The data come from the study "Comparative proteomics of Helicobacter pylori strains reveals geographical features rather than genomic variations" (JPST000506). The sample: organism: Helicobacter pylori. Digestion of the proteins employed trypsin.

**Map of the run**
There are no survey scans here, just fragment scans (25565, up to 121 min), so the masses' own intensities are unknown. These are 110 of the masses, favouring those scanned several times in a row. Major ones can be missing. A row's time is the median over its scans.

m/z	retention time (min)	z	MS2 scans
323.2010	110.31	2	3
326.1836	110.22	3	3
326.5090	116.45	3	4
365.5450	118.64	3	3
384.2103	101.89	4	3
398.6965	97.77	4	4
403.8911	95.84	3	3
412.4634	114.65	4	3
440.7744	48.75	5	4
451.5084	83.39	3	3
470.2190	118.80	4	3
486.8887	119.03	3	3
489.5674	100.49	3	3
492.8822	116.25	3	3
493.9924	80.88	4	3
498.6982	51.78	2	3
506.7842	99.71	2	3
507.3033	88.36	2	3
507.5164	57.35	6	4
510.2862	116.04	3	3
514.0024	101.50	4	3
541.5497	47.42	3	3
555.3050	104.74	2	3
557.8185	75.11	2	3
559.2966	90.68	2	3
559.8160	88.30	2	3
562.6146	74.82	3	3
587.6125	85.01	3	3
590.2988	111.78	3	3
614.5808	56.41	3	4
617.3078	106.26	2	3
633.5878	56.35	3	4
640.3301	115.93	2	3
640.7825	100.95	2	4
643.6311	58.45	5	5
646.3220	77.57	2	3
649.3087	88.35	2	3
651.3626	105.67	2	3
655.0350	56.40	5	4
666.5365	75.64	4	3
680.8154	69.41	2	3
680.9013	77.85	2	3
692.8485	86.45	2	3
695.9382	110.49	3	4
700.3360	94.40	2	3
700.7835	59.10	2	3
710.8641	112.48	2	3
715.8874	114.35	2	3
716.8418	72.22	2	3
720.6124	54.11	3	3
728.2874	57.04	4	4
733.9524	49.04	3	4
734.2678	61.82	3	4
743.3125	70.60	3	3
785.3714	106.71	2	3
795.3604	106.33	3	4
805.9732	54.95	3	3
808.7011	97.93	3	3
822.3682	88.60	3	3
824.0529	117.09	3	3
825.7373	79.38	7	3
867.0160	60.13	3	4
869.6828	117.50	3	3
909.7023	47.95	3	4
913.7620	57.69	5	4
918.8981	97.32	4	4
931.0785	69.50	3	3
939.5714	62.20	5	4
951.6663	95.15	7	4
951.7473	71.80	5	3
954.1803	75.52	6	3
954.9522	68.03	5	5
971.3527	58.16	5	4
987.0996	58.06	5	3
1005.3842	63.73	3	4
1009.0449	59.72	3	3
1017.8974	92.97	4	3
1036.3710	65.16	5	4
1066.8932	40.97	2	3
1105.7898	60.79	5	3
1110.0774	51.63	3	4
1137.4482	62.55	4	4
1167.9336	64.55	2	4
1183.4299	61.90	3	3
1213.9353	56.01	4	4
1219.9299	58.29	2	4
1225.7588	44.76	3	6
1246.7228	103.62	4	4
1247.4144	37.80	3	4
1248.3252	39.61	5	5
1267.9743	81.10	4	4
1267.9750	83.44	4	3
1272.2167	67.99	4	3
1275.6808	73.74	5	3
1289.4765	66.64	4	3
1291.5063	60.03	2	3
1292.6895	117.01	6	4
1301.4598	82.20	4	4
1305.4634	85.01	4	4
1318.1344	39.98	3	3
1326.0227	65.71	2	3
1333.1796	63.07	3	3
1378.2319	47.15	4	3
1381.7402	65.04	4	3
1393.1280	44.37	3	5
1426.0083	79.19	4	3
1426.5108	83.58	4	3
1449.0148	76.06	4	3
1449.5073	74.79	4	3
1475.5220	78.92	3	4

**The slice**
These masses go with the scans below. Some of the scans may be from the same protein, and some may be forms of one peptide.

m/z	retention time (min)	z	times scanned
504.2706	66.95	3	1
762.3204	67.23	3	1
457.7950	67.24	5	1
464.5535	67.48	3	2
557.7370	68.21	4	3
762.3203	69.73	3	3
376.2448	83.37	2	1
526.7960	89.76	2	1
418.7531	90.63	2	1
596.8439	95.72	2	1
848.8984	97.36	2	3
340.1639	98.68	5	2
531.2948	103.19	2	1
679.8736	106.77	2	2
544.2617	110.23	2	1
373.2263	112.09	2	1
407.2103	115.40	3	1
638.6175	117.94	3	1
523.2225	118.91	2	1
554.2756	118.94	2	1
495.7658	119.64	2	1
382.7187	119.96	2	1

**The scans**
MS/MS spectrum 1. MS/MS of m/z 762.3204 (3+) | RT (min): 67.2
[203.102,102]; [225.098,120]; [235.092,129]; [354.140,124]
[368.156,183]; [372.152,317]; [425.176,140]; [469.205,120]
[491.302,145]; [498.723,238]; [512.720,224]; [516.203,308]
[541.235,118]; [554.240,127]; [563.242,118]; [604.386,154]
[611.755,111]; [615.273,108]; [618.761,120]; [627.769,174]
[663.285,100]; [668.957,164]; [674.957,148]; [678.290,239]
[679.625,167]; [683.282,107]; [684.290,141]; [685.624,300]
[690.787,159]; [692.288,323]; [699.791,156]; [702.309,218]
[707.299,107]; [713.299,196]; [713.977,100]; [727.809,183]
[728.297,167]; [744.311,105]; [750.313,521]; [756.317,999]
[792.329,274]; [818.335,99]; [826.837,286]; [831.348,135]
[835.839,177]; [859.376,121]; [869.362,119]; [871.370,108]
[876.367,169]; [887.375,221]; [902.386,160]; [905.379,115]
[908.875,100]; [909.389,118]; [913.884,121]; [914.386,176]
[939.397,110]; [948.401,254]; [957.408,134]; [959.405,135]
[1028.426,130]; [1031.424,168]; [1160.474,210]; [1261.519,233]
First choice: TEHTH[Carbamidomethyl]SHHTEEAESVGSHSE (confidence 80%); TEHTHSH[Carbamidomethyl]HTEEAESVGSHSE (confidence 5%)
From: Small ribosomal subunit protein bS6 (rpsF, P56013)
Fragment assignments (first sequence):
mz,ion
756.317,precursor-H2O+++
750.313,b6
692.288,b11++
372.152,y3
516.203,y5
685.624,y18+++
826.837,b14-H2O++
792.329,b13++
948.401,b17-H2O++
1261.519,y12
512.720,b8++
887.375,b7
702.309,y7
1160.474,y11
727.809,b12++
368.156,b3
835.839,b14++
914.386,b16++ isotope
627.769,b10++
876.367,b15-H2O++
1031.424,y10
902.386,y9
690.787,y13-H2O++
699.791,y13++
684.290,y7-H2O
959.405,y17++
831.348,y8
957.408,b17++
235.092,y2
554.240,b9-H2O++
354.140,y3-H2O
859.376,a7
913.884,b16++
469.205,b4
618.761,b10-H2O++
225.098,internal SH
869.362,b7-H2O
563.242,b9++
615.273,y6
683.282,b11-H2O++
203.102,a2
663.285,b5
908.875,y16++

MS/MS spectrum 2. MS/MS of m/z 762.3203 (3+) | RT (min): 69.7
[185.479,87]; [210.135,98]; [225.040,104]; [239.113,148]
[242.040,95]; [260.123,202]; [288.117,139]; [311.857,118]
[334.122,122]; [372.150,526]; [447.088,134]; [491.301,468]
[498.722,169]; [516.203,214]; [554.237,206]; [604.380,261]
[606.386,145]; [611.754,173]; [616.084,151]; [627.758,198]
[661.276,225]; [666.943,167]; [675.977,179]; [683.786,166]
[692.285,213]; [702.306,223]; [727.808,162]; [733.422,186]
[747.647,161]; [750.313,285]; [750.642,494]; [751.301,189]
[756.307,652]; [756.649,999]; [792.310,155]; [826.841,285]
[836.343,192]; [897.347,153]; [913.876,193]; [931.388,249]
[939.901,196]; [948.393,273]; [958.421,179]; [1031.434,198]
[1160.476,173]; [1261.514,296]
First choice: [Carbamidomethyl]-TEHTHSHHTEEAESVGSHSE (confidence 25%); TEH[Carbamidomethyl]THSHHTEEAESVGSHSE (confidence 10%); TEHTH[Carbamidomethyl]SHHTEEAESVGSHSE (confidence 10%); TE[Carbamidomethyl]HTHSHHTEEAESVGSHSE (confidence 10%)
From: Small ribosomal subunit protein bS6 (rpsF, P56013), if the peptide is right
Fragment assignments (first sequence):
mz,ion
756.649,precursor-NH3+++
756.307,precursor-H2O+++
372.150,y3
1261.514,y12
750.313,b6
826.841,b14-H2O++
948.393,b17-H2O++
702.306,y7
516.203,y5
692.285,b11++
554.237,b9-H2O++
260.123,a2
627.758,b10++
1031.434,y10
913.876,b16++
1160.476,y11
727.808,b12++
239.113,internal HT
288.117,b2

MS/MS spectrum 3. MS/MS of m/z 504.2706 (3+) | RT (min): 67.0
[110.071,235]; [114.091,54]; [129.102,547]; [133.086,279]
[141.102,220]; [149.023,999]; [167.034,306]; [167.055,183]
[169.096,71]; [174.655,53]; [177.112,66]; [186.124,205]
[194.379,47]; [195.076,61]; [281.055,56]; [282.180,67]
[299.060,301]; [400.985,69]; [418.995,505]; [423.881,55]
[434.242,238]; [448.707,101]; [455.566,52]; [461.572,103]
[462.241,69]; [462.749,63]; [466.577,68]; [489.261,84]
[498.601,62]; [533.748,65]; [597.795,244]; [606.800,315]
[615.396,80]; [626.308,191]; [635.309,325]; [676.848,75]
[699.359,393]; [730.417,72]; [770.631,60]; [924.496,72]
First choice: IKETDH[Carbamidomethyl]DQAIRK (confidence 20%); IK[Carbamidomethyl]ETDHDQAIRK (confidence 10%)
From: a variant or close relative of Neuraminyllactose-binding hemagglutinin (F7218_05985, A0A7K1P149), if the peptide is right
Fragment assignments (first sequence):
mz,ion
129.102,y1-H2O
699.359,y11++
635.309,y10++
110.071,immonium H
626.308,y10-H2O++
448.707,b7++
615.396,y5
924.496,y7
730.417,y6
177.112,b3-H2O++
462.749,y7++

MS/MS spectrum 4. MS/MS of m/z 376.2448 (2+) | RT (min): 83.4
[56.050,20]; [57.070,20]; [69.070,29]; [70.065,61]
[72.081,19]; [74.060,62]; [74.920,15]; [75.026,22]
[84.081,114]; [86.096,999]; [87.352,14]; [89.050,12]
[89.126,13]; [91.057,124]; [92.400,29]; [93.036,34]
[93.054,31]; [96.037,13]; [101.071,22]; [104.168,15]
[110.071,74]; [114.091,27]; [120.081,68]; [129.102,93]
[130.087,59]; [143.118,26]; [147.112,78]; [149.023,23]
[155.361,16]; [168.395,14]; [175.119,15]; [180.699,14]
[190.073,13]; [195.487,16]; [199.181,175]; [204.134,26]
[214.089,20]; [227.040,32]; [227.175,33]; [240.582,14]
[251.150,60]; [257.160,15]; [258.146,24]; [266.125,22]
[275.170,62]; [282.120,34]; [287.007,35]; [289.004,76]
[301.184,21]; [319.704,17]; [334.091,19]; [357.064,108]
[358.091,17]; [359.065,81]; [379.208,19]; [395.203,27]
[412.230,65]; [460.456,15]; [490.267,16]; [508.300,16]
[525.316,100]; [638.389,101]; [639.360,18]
First choice: IHILAGK (confidence 65%)
From: Probable dual-specificity RNA methyltransferase RlmN (rlmN, A0A377RYM4), if the peptide is right
Fragment assignments:
mz,ion
86.096,immonium L/I
199.181,internal IL-CO
84.081,immonium K-NH3
129.102,y1-H2O
147.112,y1
110.071,immonium H
275.170,y3
251.150,b2
130.087,y1-NH3
227.175,internal IL
204.134,y2
258.146,y3-NH3
319.704,y6++
257.160,y3-H2O

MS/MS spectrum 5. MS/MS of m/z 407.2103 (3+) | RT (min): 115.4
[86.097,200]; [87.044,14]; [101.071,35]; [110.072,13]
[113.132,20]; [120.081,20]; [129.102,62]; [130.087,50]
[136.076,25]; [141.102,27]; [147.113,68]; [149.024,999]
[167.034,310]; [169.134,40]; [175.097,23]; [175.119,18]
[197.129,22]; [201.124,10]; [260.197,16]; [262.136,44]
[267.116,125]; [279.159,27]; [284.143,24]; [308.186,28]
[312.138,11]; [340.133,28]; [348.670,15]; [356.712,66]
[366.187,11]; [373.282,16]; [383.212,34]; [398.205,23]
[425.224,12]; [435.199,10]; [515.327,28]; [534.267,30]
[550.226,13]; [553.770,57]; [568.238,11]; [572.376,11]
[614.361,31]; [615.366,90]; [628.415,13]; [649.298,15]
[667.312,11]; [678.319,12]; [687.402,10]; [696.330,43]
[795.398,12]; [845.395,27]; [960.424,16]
First choice: no confident match

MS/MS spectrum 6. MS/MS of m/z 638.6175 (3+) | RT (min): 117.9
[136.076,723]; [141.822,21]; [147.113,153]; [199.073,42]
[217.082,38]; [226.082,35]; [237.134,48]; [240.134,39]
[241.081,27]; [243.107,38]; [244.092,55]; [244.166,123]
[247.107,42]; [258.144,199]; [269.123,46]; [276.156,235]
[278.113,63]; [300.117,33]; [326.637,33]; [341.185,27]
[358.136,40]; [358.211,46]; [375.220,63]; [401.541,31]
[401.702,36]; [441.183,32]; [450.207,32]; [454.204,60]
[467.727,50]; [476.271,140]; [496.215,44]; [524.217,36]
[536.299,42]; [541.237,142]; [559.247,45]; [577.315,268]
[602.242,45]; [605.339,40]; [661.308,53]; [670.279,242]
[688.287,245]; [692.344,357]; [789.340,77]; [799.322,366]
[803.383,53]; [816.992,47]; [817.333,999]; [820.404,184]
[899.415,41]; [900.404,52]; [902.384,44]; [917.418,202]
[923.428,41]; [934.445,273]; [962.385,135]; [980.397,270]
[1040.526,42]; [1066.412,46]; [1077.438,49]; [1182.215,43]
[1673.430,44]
First choice: [Carbamidomethyl]-ERESEEYNQDTTVEK (confidence 65%); ERE[Carbamidomethyl]SEEYNQDTTVEK (confidence 10%)
From: Penicillin-binding protein activator LpoB (lpoB, A0AB37UYN0), if the peptide is right
Fragment assignments (first sequence):
mz,ion
817.333,b6
136.076,immonium Y
799.322,b6-H2O
692.344,y6
934.445,y8
980.397,b7
577.315,y5
688.287,b5
670.279,b5-H2O
276.156,y2
917.418,y8-NH3
258.144,y2-H2O
820.404,y7
147.113,y1
541.237,b4-H2O
476.271,y4
962.385,b7-H2O
789.340,a6
278.113,internal YN
375.220,y3
454.204,b3-H2O
244.092,internal QD
803.383,y7-NH3
467.727,y8++
559.247,b4
199.073,internal ES-H2O
358.136,internal NQD
243.107,internal NQ
217.082,internal ES
401.702,y7-H2O++

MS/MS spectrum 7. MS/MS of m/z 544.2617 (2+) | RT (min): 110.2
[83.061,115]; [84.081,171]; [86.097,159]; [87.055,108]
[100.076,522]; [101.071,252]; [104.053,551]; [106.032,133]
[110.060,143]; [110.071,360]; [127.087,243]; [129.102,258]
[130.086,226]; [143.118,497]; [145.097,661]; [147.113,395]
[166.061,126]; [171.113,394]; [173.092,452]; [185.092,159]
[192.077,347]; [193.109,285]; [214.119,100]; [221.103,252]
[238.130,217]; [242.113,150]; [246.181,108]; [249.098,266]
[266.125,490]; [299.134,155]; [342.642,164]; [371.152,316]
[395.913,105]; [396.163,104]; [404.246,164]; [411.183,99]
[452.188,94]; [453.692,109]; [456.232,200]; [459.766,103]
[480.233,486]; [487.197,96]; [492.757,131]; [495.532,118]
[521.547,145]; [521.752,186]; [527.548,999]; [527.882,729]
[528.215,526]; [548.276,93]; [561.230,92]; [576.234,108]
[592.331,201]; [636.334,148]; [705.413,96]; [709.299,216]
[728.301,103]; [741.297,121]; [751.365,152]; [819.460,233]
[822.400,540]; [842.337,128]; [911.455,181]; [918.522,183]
First choice: [Carbamidomethyl]-AHADFENVK (confidence 60%); AH[Carbamidomethyl]ADFENVK (confidence 15%)
From: Protein GrpE (grpE, A0A238GTK1), if the peptide is right
Fragment assignments (first sequence):
mz,ion
822.400,y7
266.125,b2
480.233,y8++
147.113,y1
110.071,immonium H
129.102,y1-H2O
101.071,a1
130.086,y1-NH3
238.130,a2
84.081,immonium K-NH3
751.365,y6
636.334,y5
842.337,b7
246.181,y2
87.055,immonium N
728.301,b6
452.188,b4

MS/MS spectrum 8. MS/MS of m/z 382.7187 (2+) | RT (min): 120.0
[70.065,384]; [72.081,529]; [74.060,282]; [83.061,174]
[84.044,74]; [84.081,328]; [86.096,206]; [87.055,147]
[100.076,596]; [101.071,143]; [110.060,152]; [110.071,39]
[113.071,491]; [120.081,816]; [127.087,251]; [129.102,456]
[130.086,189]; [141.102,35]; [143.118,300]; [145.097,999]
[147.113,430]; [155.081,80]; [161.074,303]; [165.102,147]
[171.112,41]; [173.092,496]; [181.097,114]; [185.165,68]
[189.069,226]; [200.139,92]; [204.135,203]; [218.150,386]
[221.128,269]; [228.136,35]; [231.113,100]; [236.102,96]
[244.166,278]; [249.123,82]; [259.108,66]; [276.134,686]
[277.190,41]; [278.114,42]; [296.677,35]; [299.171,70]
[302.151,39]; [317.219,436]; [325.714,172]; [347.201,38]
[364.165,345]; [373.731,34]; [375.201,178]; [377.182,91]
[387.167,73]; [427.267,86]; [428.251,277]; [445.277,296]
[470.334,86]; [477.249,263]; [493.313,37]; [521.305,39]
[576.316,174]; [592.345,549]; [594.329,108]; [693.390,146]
First choice: ATFQVAK (confidence 99%)
From: RidA family protein (DB721_04200, A0A293SER6) (or a close relative)
Fragment assignments:
mz,ion
145.097,a2
120.081,immonium F
592.345,y5
72.081,immonium V
173.092,b2
129.102,y1-H2O
317.219,y3
147.113,y1
218.150,y2
84.081,immonium K-NH3
445.277,y4
74.060,immonium T
428.251,y4-NH3
130.086,y1-NH3
375.201,internal FQV
693.390,y6
101.071,immonium Q
200.139,y2-H2O
377.182,internal TFQ
427.267,y4-H2O
155.081,b2-H2O
84.044,immonium Q-NH3
299.171,internal QVA
302.151,b3-H2O
347.201,y6++
296.677,y5++

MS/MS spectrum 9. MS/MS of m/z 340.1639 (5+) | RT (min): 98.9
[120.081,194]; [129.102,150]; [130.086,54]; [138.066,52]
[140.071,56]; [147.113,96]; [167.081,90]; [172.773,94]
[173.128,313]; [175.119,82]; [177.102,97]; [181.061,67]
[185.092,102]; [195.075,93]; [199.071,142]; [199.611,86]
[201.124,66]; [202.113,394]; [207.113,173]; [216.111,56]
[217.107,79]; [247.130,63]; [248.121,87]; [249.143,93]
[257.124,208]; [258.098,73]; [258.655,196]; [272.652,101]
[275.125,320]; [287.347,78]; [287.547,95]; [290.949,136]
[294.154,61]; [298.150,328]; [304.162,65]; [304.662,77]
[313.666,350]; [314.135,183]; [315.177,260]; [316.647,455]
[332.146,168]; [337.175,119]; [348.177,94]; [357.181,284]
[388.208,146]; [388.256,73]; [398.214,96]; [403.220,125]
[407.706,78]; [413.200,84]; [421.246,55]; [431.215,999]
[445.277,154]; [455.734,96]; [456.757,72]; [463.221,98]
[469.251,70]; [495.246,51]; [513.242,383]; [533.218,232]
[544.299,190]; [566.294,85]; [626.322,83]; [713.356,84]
First choice: none found

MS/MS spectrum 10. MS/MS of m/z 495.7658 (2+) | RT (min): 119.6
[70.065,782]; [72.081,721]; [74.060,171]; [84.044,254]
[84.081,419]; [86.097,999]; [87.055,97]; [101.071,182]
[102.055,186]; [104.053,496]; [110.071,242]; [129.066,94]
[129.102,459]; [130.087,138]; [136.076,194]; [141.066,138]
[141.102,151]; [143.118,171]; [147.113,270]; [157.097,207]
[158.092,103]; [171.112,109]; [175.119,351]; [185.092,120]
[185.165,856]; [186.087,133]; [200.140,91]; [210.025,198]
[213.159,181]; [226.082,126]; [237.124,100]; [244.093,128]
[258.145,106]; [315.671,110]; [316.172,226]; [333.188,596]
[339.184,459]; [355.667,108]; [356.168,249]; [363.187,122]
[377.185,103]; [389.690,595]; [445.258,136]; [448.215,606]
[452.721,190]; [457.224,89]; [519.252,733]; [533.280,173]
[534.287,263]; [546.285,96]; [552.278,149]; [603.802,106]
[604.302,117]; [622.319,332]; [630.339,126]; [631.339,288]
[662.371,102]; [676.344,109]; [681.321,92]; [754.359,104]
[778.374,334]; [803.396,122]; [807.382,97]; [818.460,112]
First choice: VIPENYQK (confidence 70%)
From: a variant or close relative of Neuraminyllactose-binding hemagglutinin (F7218_05985, A0A7K1P149), if the peptide is right
Fragment assignments:
mz,ion
86.097,immonium L/I
185.165,a2
70.065,immonium P
72.081,immonium V
389.690,y6++
129.102,y1-H2O
84.081,immonium K-NH3
778.374,y6
147.113,y1
84.044,immonium E-H2O
136.076,immonium Y
102.055,immonium E
101.071,immonium Q
213.159,b2
552.278,y4
130.087,y1-NH3
258.145,y2-NH3
87.055,immonium N
681.321,y5

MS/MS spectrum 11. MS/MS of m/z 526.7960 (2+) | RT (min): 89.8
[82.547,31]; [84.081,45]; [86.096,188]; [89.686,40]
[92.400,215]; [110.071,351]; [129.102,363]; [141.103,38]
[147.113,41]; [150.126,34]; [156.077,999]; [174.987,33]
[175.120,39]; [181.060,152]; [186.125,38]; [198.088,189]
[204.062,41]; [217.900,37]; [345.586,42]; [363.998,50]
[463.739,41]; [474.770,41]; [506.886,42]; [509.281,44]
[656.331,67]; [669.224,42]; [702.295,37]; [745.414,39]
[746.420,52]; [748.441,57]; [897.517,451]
First choice: no reliable match

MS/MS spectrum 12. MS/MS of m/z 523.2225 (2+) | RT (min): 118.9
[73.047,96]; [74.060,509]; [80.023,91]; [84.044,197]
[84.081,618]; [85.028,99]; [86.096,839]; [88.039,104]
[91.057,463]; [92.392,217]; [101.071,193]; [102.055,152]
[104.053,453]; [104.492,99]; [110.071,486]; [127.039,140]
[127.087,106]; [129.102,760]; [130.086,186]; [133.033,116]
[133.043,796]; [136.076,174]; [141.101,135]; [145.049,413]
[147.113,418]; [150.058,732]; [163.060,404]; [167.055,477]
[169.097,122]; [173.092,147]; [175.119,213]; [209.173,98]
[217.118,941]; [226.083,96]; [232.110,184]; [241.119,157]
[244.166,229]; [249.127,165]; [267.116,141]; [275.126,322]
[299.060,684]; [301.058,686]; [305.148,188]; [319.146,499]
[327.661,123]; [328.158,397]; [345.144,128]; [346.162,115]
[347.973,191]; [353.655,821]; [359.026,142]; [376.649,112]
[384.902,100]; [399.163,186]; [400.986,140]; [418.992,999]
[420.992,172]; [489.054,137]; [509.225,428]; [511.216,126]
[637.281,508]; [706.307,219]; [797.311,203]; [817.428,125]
First choice: HHAYQC[Carbamidomethyl]VM (confidence 99%)
From: Enolase (eno, P48285)
Fragment assignments:
mz,ion
133.043,immonium C(cam)
150.058,y1
637.281,b5
319.146,b5++
110.071,immonium H
104.053,immonium M
509.225,b4
275.126,b2
797.311,b6
84.044,immonium Q-NH3
101.071,immonium Q
399.163,b6++
136.076,immonium Y
249.127,y2
346.162,b3

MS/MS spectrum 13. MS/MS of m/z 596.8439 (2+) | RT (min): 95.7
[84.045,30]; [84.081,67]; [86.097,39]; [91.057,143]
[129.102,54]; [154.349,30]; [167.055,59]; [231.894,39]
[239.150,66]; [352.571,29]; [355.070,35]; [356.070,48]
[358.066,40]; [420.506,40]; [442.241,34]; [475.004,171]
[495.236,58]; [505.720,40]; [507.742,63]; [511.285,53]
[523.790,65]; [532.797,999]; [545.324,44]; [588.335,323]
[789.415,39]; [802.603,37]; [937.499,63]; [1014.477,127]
First choice: VRGETFVTRK (confidence 90%)
From: GDP-mannose 4,6-dehydratase (gmd, O24885)
Fragment assignments:
mz,ion
588.335,precursor-NH3++
84.081,immonium K-NH3
239.150,b2-NH3
523.790,b9++
937.499,y8
129.102,y1-H2O
789.415,b7
442.241,b4
84.045,immonium E-H2O

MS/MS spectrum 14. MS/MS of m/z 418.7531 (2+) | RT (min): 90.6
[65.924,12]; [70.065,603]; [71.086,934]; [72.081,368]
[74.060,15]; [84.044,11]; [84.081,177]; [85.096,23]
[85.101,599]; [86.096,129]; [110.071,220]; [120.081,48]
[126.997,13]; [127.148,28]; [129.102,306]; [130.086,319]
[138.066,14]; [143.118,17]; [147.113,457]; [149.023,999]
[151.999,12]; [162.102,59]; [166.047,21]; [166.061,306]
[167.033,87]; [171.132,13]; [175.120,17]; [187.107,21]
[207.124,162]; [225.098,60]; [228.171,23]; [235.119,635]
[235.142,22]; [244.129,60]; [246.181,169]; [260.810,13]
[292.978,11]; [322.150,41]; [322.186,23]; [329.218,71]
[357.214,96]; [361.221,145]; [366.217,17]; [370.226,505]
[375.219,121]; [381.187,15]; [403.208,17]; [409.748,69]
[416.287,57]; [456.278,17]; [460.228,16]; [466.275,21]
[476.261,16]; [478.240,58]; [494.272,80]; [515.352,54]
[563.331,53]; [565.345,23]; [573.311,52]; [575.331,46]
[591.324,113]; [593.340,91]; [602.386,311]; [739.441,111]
First choice: PHSVGLVK (confidence 99%)
From: Deoxyuridine 5'-triphosphate nucleotidohydrolase (dut, O25536)
Fragment assignments:
mz,ion
235.119,b2
70.065,immonium P
370.226,y7++
147.113,y1
72.081,immonium V
130.086,y1-NH3
602.386,y6
129.102,y1-H2O
110.071,immonium H
84.081,immonium K-NH3
246.181,y2
207.124,a2
361.221,y7-H2O++
86.096,immonium L/I
591.324,b6
739.441,y7
357.214,internal SVGL
409.748,precursor-H2O++
225.098,internal HS
244.129,internal SVG
478.240,b5
416.287,y4
515.352,y5
563.331,a6
573.311,b6-H2O
322.150,b3
228.171,y2-H2O
187.107,internal SV
403.208,b4-H2O
460.228,b5-H2O
381.187,internal HSVG

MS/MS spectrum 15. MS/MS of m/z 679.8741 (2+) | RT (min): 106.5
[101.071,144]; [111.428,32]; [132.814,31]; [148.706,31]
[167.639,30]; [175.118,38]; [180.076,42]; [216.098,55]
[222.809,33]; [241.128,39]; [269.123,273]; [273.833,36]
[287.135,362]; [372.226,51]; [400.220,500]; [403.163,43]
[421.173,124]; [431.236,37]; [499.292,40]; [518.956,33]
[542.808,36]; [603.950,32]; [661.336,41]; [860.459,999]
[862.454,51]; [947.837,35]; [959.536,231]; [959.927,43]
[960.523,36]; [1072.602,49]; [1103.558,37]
First choice: [Carbamidomethyl]-ASAIVPSGASTGKR (confidence 40%)
From: Enolase (eno, P48285), if the peptide is right
Fragment assignments:
mz,ion
860.459,y9
400.220,b4
287.135,b3
269.123,b3-H2O
959.536,y10
101.071,a1
216.098,b2
372.226,a4
1072.602,y11
499.292,b5
175.118,y1

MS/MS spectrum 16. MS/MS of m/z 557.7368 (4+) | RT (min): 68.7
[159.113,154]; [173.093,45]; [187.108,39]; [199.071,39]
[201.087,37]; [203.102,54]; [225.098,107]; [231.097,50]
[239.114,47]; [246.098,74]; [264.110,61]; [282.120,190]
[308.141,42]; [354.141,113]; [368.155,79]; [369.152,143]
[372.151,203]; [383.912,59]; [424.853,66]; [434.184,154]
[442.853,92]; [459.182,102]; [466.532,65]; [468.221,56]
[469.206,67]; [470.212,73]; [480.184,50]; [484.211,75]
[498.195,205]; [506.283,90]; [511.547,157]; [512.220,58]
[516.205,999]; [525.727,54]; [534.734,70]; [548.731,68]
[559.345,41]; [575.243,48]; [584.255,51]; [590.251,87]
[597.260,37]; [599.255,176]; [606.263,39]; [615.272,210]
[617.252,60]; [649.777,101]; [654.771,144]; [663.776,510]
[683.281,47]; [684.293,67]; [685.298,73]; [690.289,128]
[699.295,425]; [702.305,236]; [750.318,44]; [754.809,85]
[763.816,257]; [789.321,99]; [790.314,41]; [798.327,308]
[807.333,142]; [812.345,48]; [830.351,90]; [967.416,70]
First choice: TEHTHSHHTEEAESVGSHSE (confidence 99%)
From: Small ribosomal subunit protein bS6 (rpsF, P56013)
Fragment assignments:
mz,ion
516.205,y5
663.776,b11++
699.295,b12++
798.327,b14-H2O++
763.816,b13++
702.305,y7
615.272,y6
498.195,y5-H2O
372.151,y3
282.120,internal GSH
599.255,b10++
159.113,internal SV-CO
654.771,b11-H2O++
369.152,internal GSHS
807.333,b14++
690.289,b12-H2O++
354.141,y3-H2O
225.098,internal HS
459.182,y4
442.853,b11+++
830.351,b7
590.251,b10-H2O++
754.809,b13-H2O++
368.155,b3
484.211,b8++
534.734,b9++
967.416,b8
684.293,y7-H2O
469.206,b4
466.532,b12+++
264.110,internal GSH-H2O
203.102,a2
525.727,b9-H2O++
231.097,b2
812.345,b7-H2O
239.114,internal HT
173.093,internal EA-CO
308.141,y6++
187.108,internal SV
606.263,b5
597.260,y6-H2O
201.087,internal EA

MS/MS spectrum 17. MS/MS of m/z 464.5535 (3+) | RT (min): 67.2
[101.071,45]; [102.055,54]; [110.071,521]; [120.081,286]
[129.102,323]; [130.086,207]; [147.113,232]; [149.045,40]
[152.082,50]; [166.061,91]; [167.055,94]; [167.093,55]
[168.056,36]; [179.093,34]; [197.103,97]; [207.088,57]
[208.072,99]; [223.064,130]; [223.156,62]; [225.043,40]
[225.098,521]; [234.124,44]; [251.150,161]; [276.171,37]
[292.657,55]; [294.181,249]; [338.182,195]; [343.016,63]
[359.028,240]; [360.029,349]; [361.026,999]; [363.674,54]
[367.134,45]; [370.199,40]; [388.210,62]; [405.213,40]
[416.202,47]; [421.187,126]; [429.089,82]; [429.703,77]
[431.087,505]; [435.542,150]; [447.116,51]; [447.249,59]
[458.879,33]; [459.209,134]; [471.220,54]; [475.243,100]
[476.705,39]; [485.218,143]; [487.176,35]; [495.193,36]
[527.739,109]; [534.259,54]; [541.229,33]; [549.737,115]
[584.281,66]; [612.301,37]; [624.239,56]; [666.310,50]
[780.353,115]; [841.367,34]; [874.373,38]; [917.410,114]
First choice: KYC[Carbamidomethyl]M[Oxidation]KQNEFK (confidence 40%)
From: Type II restriction endonuclease (BCM300_01488, A0A238GXE8), if the peptide is right
Fragment assignments:
mz,ion
129.102,y1-H2O
120.081,immonium F
294.181,y2
147.113,y1
130.086,y1-NH3
485.218,b7++
549.737,b8++
388.210,y6-H2O++
102.055,immonium E
101.071,immonium Q
405.213,y3-H2O
476.705,b7-NH3++
276.171,y2-H2O
541.229,b8-NH3++
458.879,precursor-NH3+++

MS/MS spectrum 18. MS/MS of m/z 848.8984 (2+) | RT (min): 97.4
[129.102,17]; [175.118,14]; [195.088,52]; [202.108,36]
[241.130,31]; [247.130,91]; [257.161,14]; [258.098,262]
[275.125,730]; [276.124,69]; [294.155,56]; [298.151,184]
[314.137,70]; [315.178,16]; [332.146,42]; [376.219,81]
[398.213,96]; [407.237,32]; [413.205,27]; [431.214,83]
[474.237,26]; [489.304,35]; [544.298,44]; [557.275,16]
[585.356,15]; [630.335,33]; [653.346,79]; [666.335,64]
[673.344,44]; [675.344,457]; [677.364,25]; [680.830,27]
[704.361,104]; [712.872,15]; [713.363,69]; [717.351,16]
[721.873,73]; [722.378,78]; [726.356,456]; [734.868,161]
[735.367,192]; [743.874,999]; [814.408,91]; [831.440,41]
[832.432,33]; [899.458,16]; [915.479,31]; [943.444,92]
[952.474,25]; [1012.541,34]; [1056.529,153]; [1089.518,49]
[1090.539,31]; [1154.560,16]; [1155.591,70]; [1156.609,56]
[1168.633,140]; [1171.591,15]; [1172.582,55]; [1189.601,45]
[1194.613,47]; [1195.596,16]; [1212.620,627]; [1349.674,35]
First choice: HHGVIETSLDMGMRN (confidence 75%)
From: Small ribosomal subunit protein bS6 (rpsF, P56013), if the peptide is right
Fragment assignments:
mz,ion
275.125,b2
247.130,a2
431.214,b4
314.137,b3-H2O
544.298,b5
673.344,b6
332.146,b3
413.205,b4-H2O

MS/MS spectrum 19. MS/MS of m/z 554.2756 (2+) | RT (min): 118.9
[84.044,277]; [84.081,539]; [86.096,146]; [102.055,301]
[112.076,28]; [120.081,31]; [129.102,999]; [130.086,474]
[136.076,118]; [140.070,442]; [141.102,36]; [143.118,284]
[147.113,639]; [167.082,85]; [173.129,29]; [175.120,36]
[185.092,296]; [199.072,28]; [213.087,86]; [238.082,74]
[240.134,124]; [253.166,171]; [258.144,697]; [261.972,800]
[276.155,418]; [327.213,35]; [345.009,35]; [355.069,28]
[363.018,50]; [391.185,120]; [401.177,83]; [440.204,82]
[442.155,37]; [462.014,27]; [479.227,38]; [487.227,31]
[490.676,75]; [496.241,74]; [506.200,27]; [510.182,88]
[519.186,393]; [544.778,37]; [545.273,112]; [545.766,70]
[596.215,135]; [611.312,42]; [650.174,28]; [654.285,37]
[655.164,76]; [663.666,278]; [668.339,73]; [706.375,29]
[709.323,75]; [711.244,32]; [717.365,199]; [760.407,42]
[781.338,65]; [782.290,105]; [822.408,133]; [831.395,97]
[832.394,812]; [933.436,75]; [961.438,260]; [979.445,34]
First choice: [Carbamidomethyl]-IRFQDDEK (confidence 65%)
From: Signal recognition particle protein (ffh, P56005), if the peptide is right
Fragment assignments:
mz,ion
129.102,y1-H2O
832.394,b6
258.144,y2-H2O
147.113,y1
84.081,immonium K-NH3
130.086,y1-NH3
276.155,y2
102.055,immonium E
143.118,a1
84.044,immonium E-H2O
961.438,b7
717.365,b5
86.096,immonium L/I
391.185,y3
545.273,precursor-H2O++
933.436,a7
545.766,precursor-NH3++
781.338,y6
327.213,b2
120.081,immonium F

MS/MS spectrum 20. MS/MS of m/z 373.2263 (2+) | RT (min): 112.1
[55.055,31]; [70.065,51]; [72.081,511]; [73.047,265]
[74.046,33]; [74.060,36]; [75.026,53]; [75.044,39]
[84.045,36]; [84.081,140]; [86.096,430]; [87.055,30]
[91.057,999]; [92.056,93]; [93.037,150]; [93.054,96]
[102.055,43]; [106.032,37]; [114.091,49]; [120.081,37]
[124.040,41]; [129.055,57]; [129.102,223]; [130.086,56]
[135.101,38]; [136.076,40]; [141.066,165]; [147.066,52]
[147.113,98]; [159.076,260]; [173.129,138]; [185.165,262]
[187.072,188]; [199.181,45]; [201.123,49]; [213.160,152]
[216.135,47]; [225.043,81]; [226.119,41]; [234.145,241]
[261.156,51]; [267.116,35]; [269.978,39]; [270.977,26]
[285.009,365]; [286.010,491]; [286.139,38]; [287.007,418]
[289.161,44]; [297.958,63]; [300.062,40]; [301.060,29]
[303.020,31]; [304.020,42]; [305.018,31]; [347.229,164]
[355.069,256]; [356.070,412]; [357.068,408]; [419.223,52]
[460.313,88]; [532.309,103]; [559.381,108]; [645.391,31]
First choice: GEVIISK (confidence 95%)
From: DNA ligase (ligA, A0AAW9KSF7)
Fragment assignments:
mz,ion
72.081,immonium V
86.096,immonium L/I
159.076,a2
234.145,y2
129.102,y1-H2O
187.072,b2
347.229,y3
84.081,immonium K-NH3
559.381,y5
147.113,y1
460.313,y4
130.086,y1-NH3
216.135,y2-H2O
102.055,immonium E
286.139,b3
84.045,immonium E-H2O

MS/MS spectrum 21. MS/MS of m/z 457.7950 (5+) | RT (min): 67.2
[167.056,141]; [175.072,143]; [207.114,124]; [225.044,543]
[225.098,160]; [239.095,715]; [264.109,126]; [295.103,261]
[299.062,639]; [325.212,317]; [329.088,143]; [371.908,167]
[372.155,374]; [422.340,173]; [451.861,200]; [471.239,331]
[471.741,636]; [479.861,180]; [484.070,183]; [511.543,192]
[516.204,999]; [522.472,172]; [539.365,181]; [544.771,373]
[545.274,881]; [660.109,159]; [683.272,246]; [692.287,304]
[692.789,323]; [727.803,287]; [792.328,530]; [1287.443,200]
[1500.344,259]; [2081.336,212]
First choice: TEHTHSH[Carbamidomethyl]HTEEAESVGSHSE (confidence 5%); TEHTHSHH[Carbamidomethyl]TEEAESVGSHSE (confidence 5%); TEH[Carbamidomethyl]THSHHTEEAESVGSHSE (confidence 5%); TEHTH[Carbamidomethyl]SHHTEEAESVGSHSE (confidence 5%)
From: Small ribosomal subunit protein bS6 (rpsF, P56013), if the peptide is right
Fragment assignments (first sequence):
mz,ion
516.204,y5
792.328,b13++
372.155,y3
692.789,b11++ isotope
692.287,b11++
727.803,b12++

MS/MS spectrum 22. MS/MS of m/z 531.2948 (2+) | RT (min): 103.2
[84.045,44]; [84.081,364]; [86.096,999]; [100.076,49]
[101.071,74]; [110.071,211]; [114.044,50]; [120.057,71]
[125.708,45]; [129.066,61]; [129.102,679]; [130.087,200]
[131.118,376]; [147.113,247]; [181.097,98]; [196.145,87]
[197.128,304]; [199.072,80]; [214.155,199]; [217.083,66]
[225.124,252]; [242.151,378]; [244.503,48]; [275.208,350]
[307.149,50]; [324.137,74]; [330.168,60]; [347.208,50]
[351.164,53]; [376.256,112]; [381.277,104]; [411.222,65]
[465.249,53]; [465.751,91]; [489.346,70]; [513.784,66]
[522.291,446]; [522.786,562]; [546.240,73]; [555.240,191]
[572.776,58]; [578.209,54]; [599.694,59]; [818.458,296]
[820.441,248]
First choice: QLDSEITKK (confidence 99%)
From: DNA ligase (ligA, A0AAW9KSF7)
Fragment assignments:
mz,ion
86.096,immonium L/I
129.102,y1-H2O
522.786,precursor-NH3++
522.291,precursor-H2O++
242.151,b2
84.081,immonium K-NH3
275.208,y2
225.124,b2-NH3
820.441,y7
147.113,y1
130.087,y1-NH3
214.155,a2
555.240,b5-H2O
376.256,y3
199.072,internal SE-H2O
101.071,a1
489.346,y4
217.083,internal SE
330.168,internal SEI
84.045,immonium E-H2O

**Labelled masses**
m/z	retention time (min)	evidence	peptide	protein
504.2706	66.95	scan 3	IKETDH[Carbamidomethyl]DQAIRK (only a guess)	a variant or close relative of Neuraminyllactose-binding hemagglutinin (A0A7K1P149), if the peptide is right
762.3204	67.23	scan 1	TEHTH[Carbamidomethyl]SHHTEEAESVGSHSE (site uncertain)	rpsF
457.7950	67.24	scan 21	TEHTHSH[Carbamidomethyl]HTEEAESVGSHSE (only a guess)	rpsF, if the peptide is right
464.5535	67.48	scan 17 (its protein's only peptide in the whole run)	KYC[Carbamidomethyl]M[Oxidation]KQNEFK (only a guess)	Type II restriction endonuclease (A0A238GXE8), if the peptide is right (rests on one peptide)
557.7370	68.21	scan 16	TEHTHSHHTEEAESVGSHSE	rpsF
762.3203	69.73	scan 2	[Carbamidomethyl]-TEHTHSHHTEEAESVGSHSE (only a guess)	rpsF, if the peptide is right
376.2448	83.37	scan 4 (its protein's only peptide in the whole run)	IHILAGK (uncertain)	rlmN, if the peptide is right (rests on one peptide)
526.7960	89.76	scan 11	no label	-
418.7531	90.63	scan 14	PHSVGLVK	dut
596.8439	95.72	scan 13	VRGETFVTRK	gmd
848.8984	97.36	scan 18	HHGVIETSLDMGMRN (uncertain)	rpsF, if the peptide is right
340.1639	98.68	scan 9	no label	-
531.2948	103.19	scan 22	QLDSEITKK	ligA
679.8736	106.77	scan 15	[Carbamidomethyl]-ASAIVPSGASTGKR (only a guess)	eno, if the peptide is right
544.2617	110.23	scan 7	[Carbamidomethyl]-AHADFENVK (uncertain)	grpE, if the peptide is right
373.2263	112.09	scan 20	GEVIISK	ligA
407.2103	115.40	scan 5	no label	-
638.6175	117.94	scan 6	[Carbamidomethyl]-ERESEEYNQDTTVEK (uncertain)	lpoB, if the peptide is right
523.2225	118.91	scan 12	HHAYQC[Carbamidomethyl]VM	eno
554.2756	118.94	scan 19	[Carbamidomethyl]-IRFQDDEK (uncertain)	ffh, if the peptide is right
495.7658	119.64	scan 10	VIPENYQK (uncertain)	a variant or close relative of Neuraminyllactose-binding hemagglutinin (A0A7K1P149), if the peptide is right
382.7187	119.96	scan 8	ATFQVAK	RidA family protein (A0A293SER6) (or a close relative)

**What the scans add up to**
- Scans 20 and 22: 2 peptides of DNA ligase (ligA, A0AAW9KSF7). These scans cover residues 166-172 and 203-211 of its 656 residues.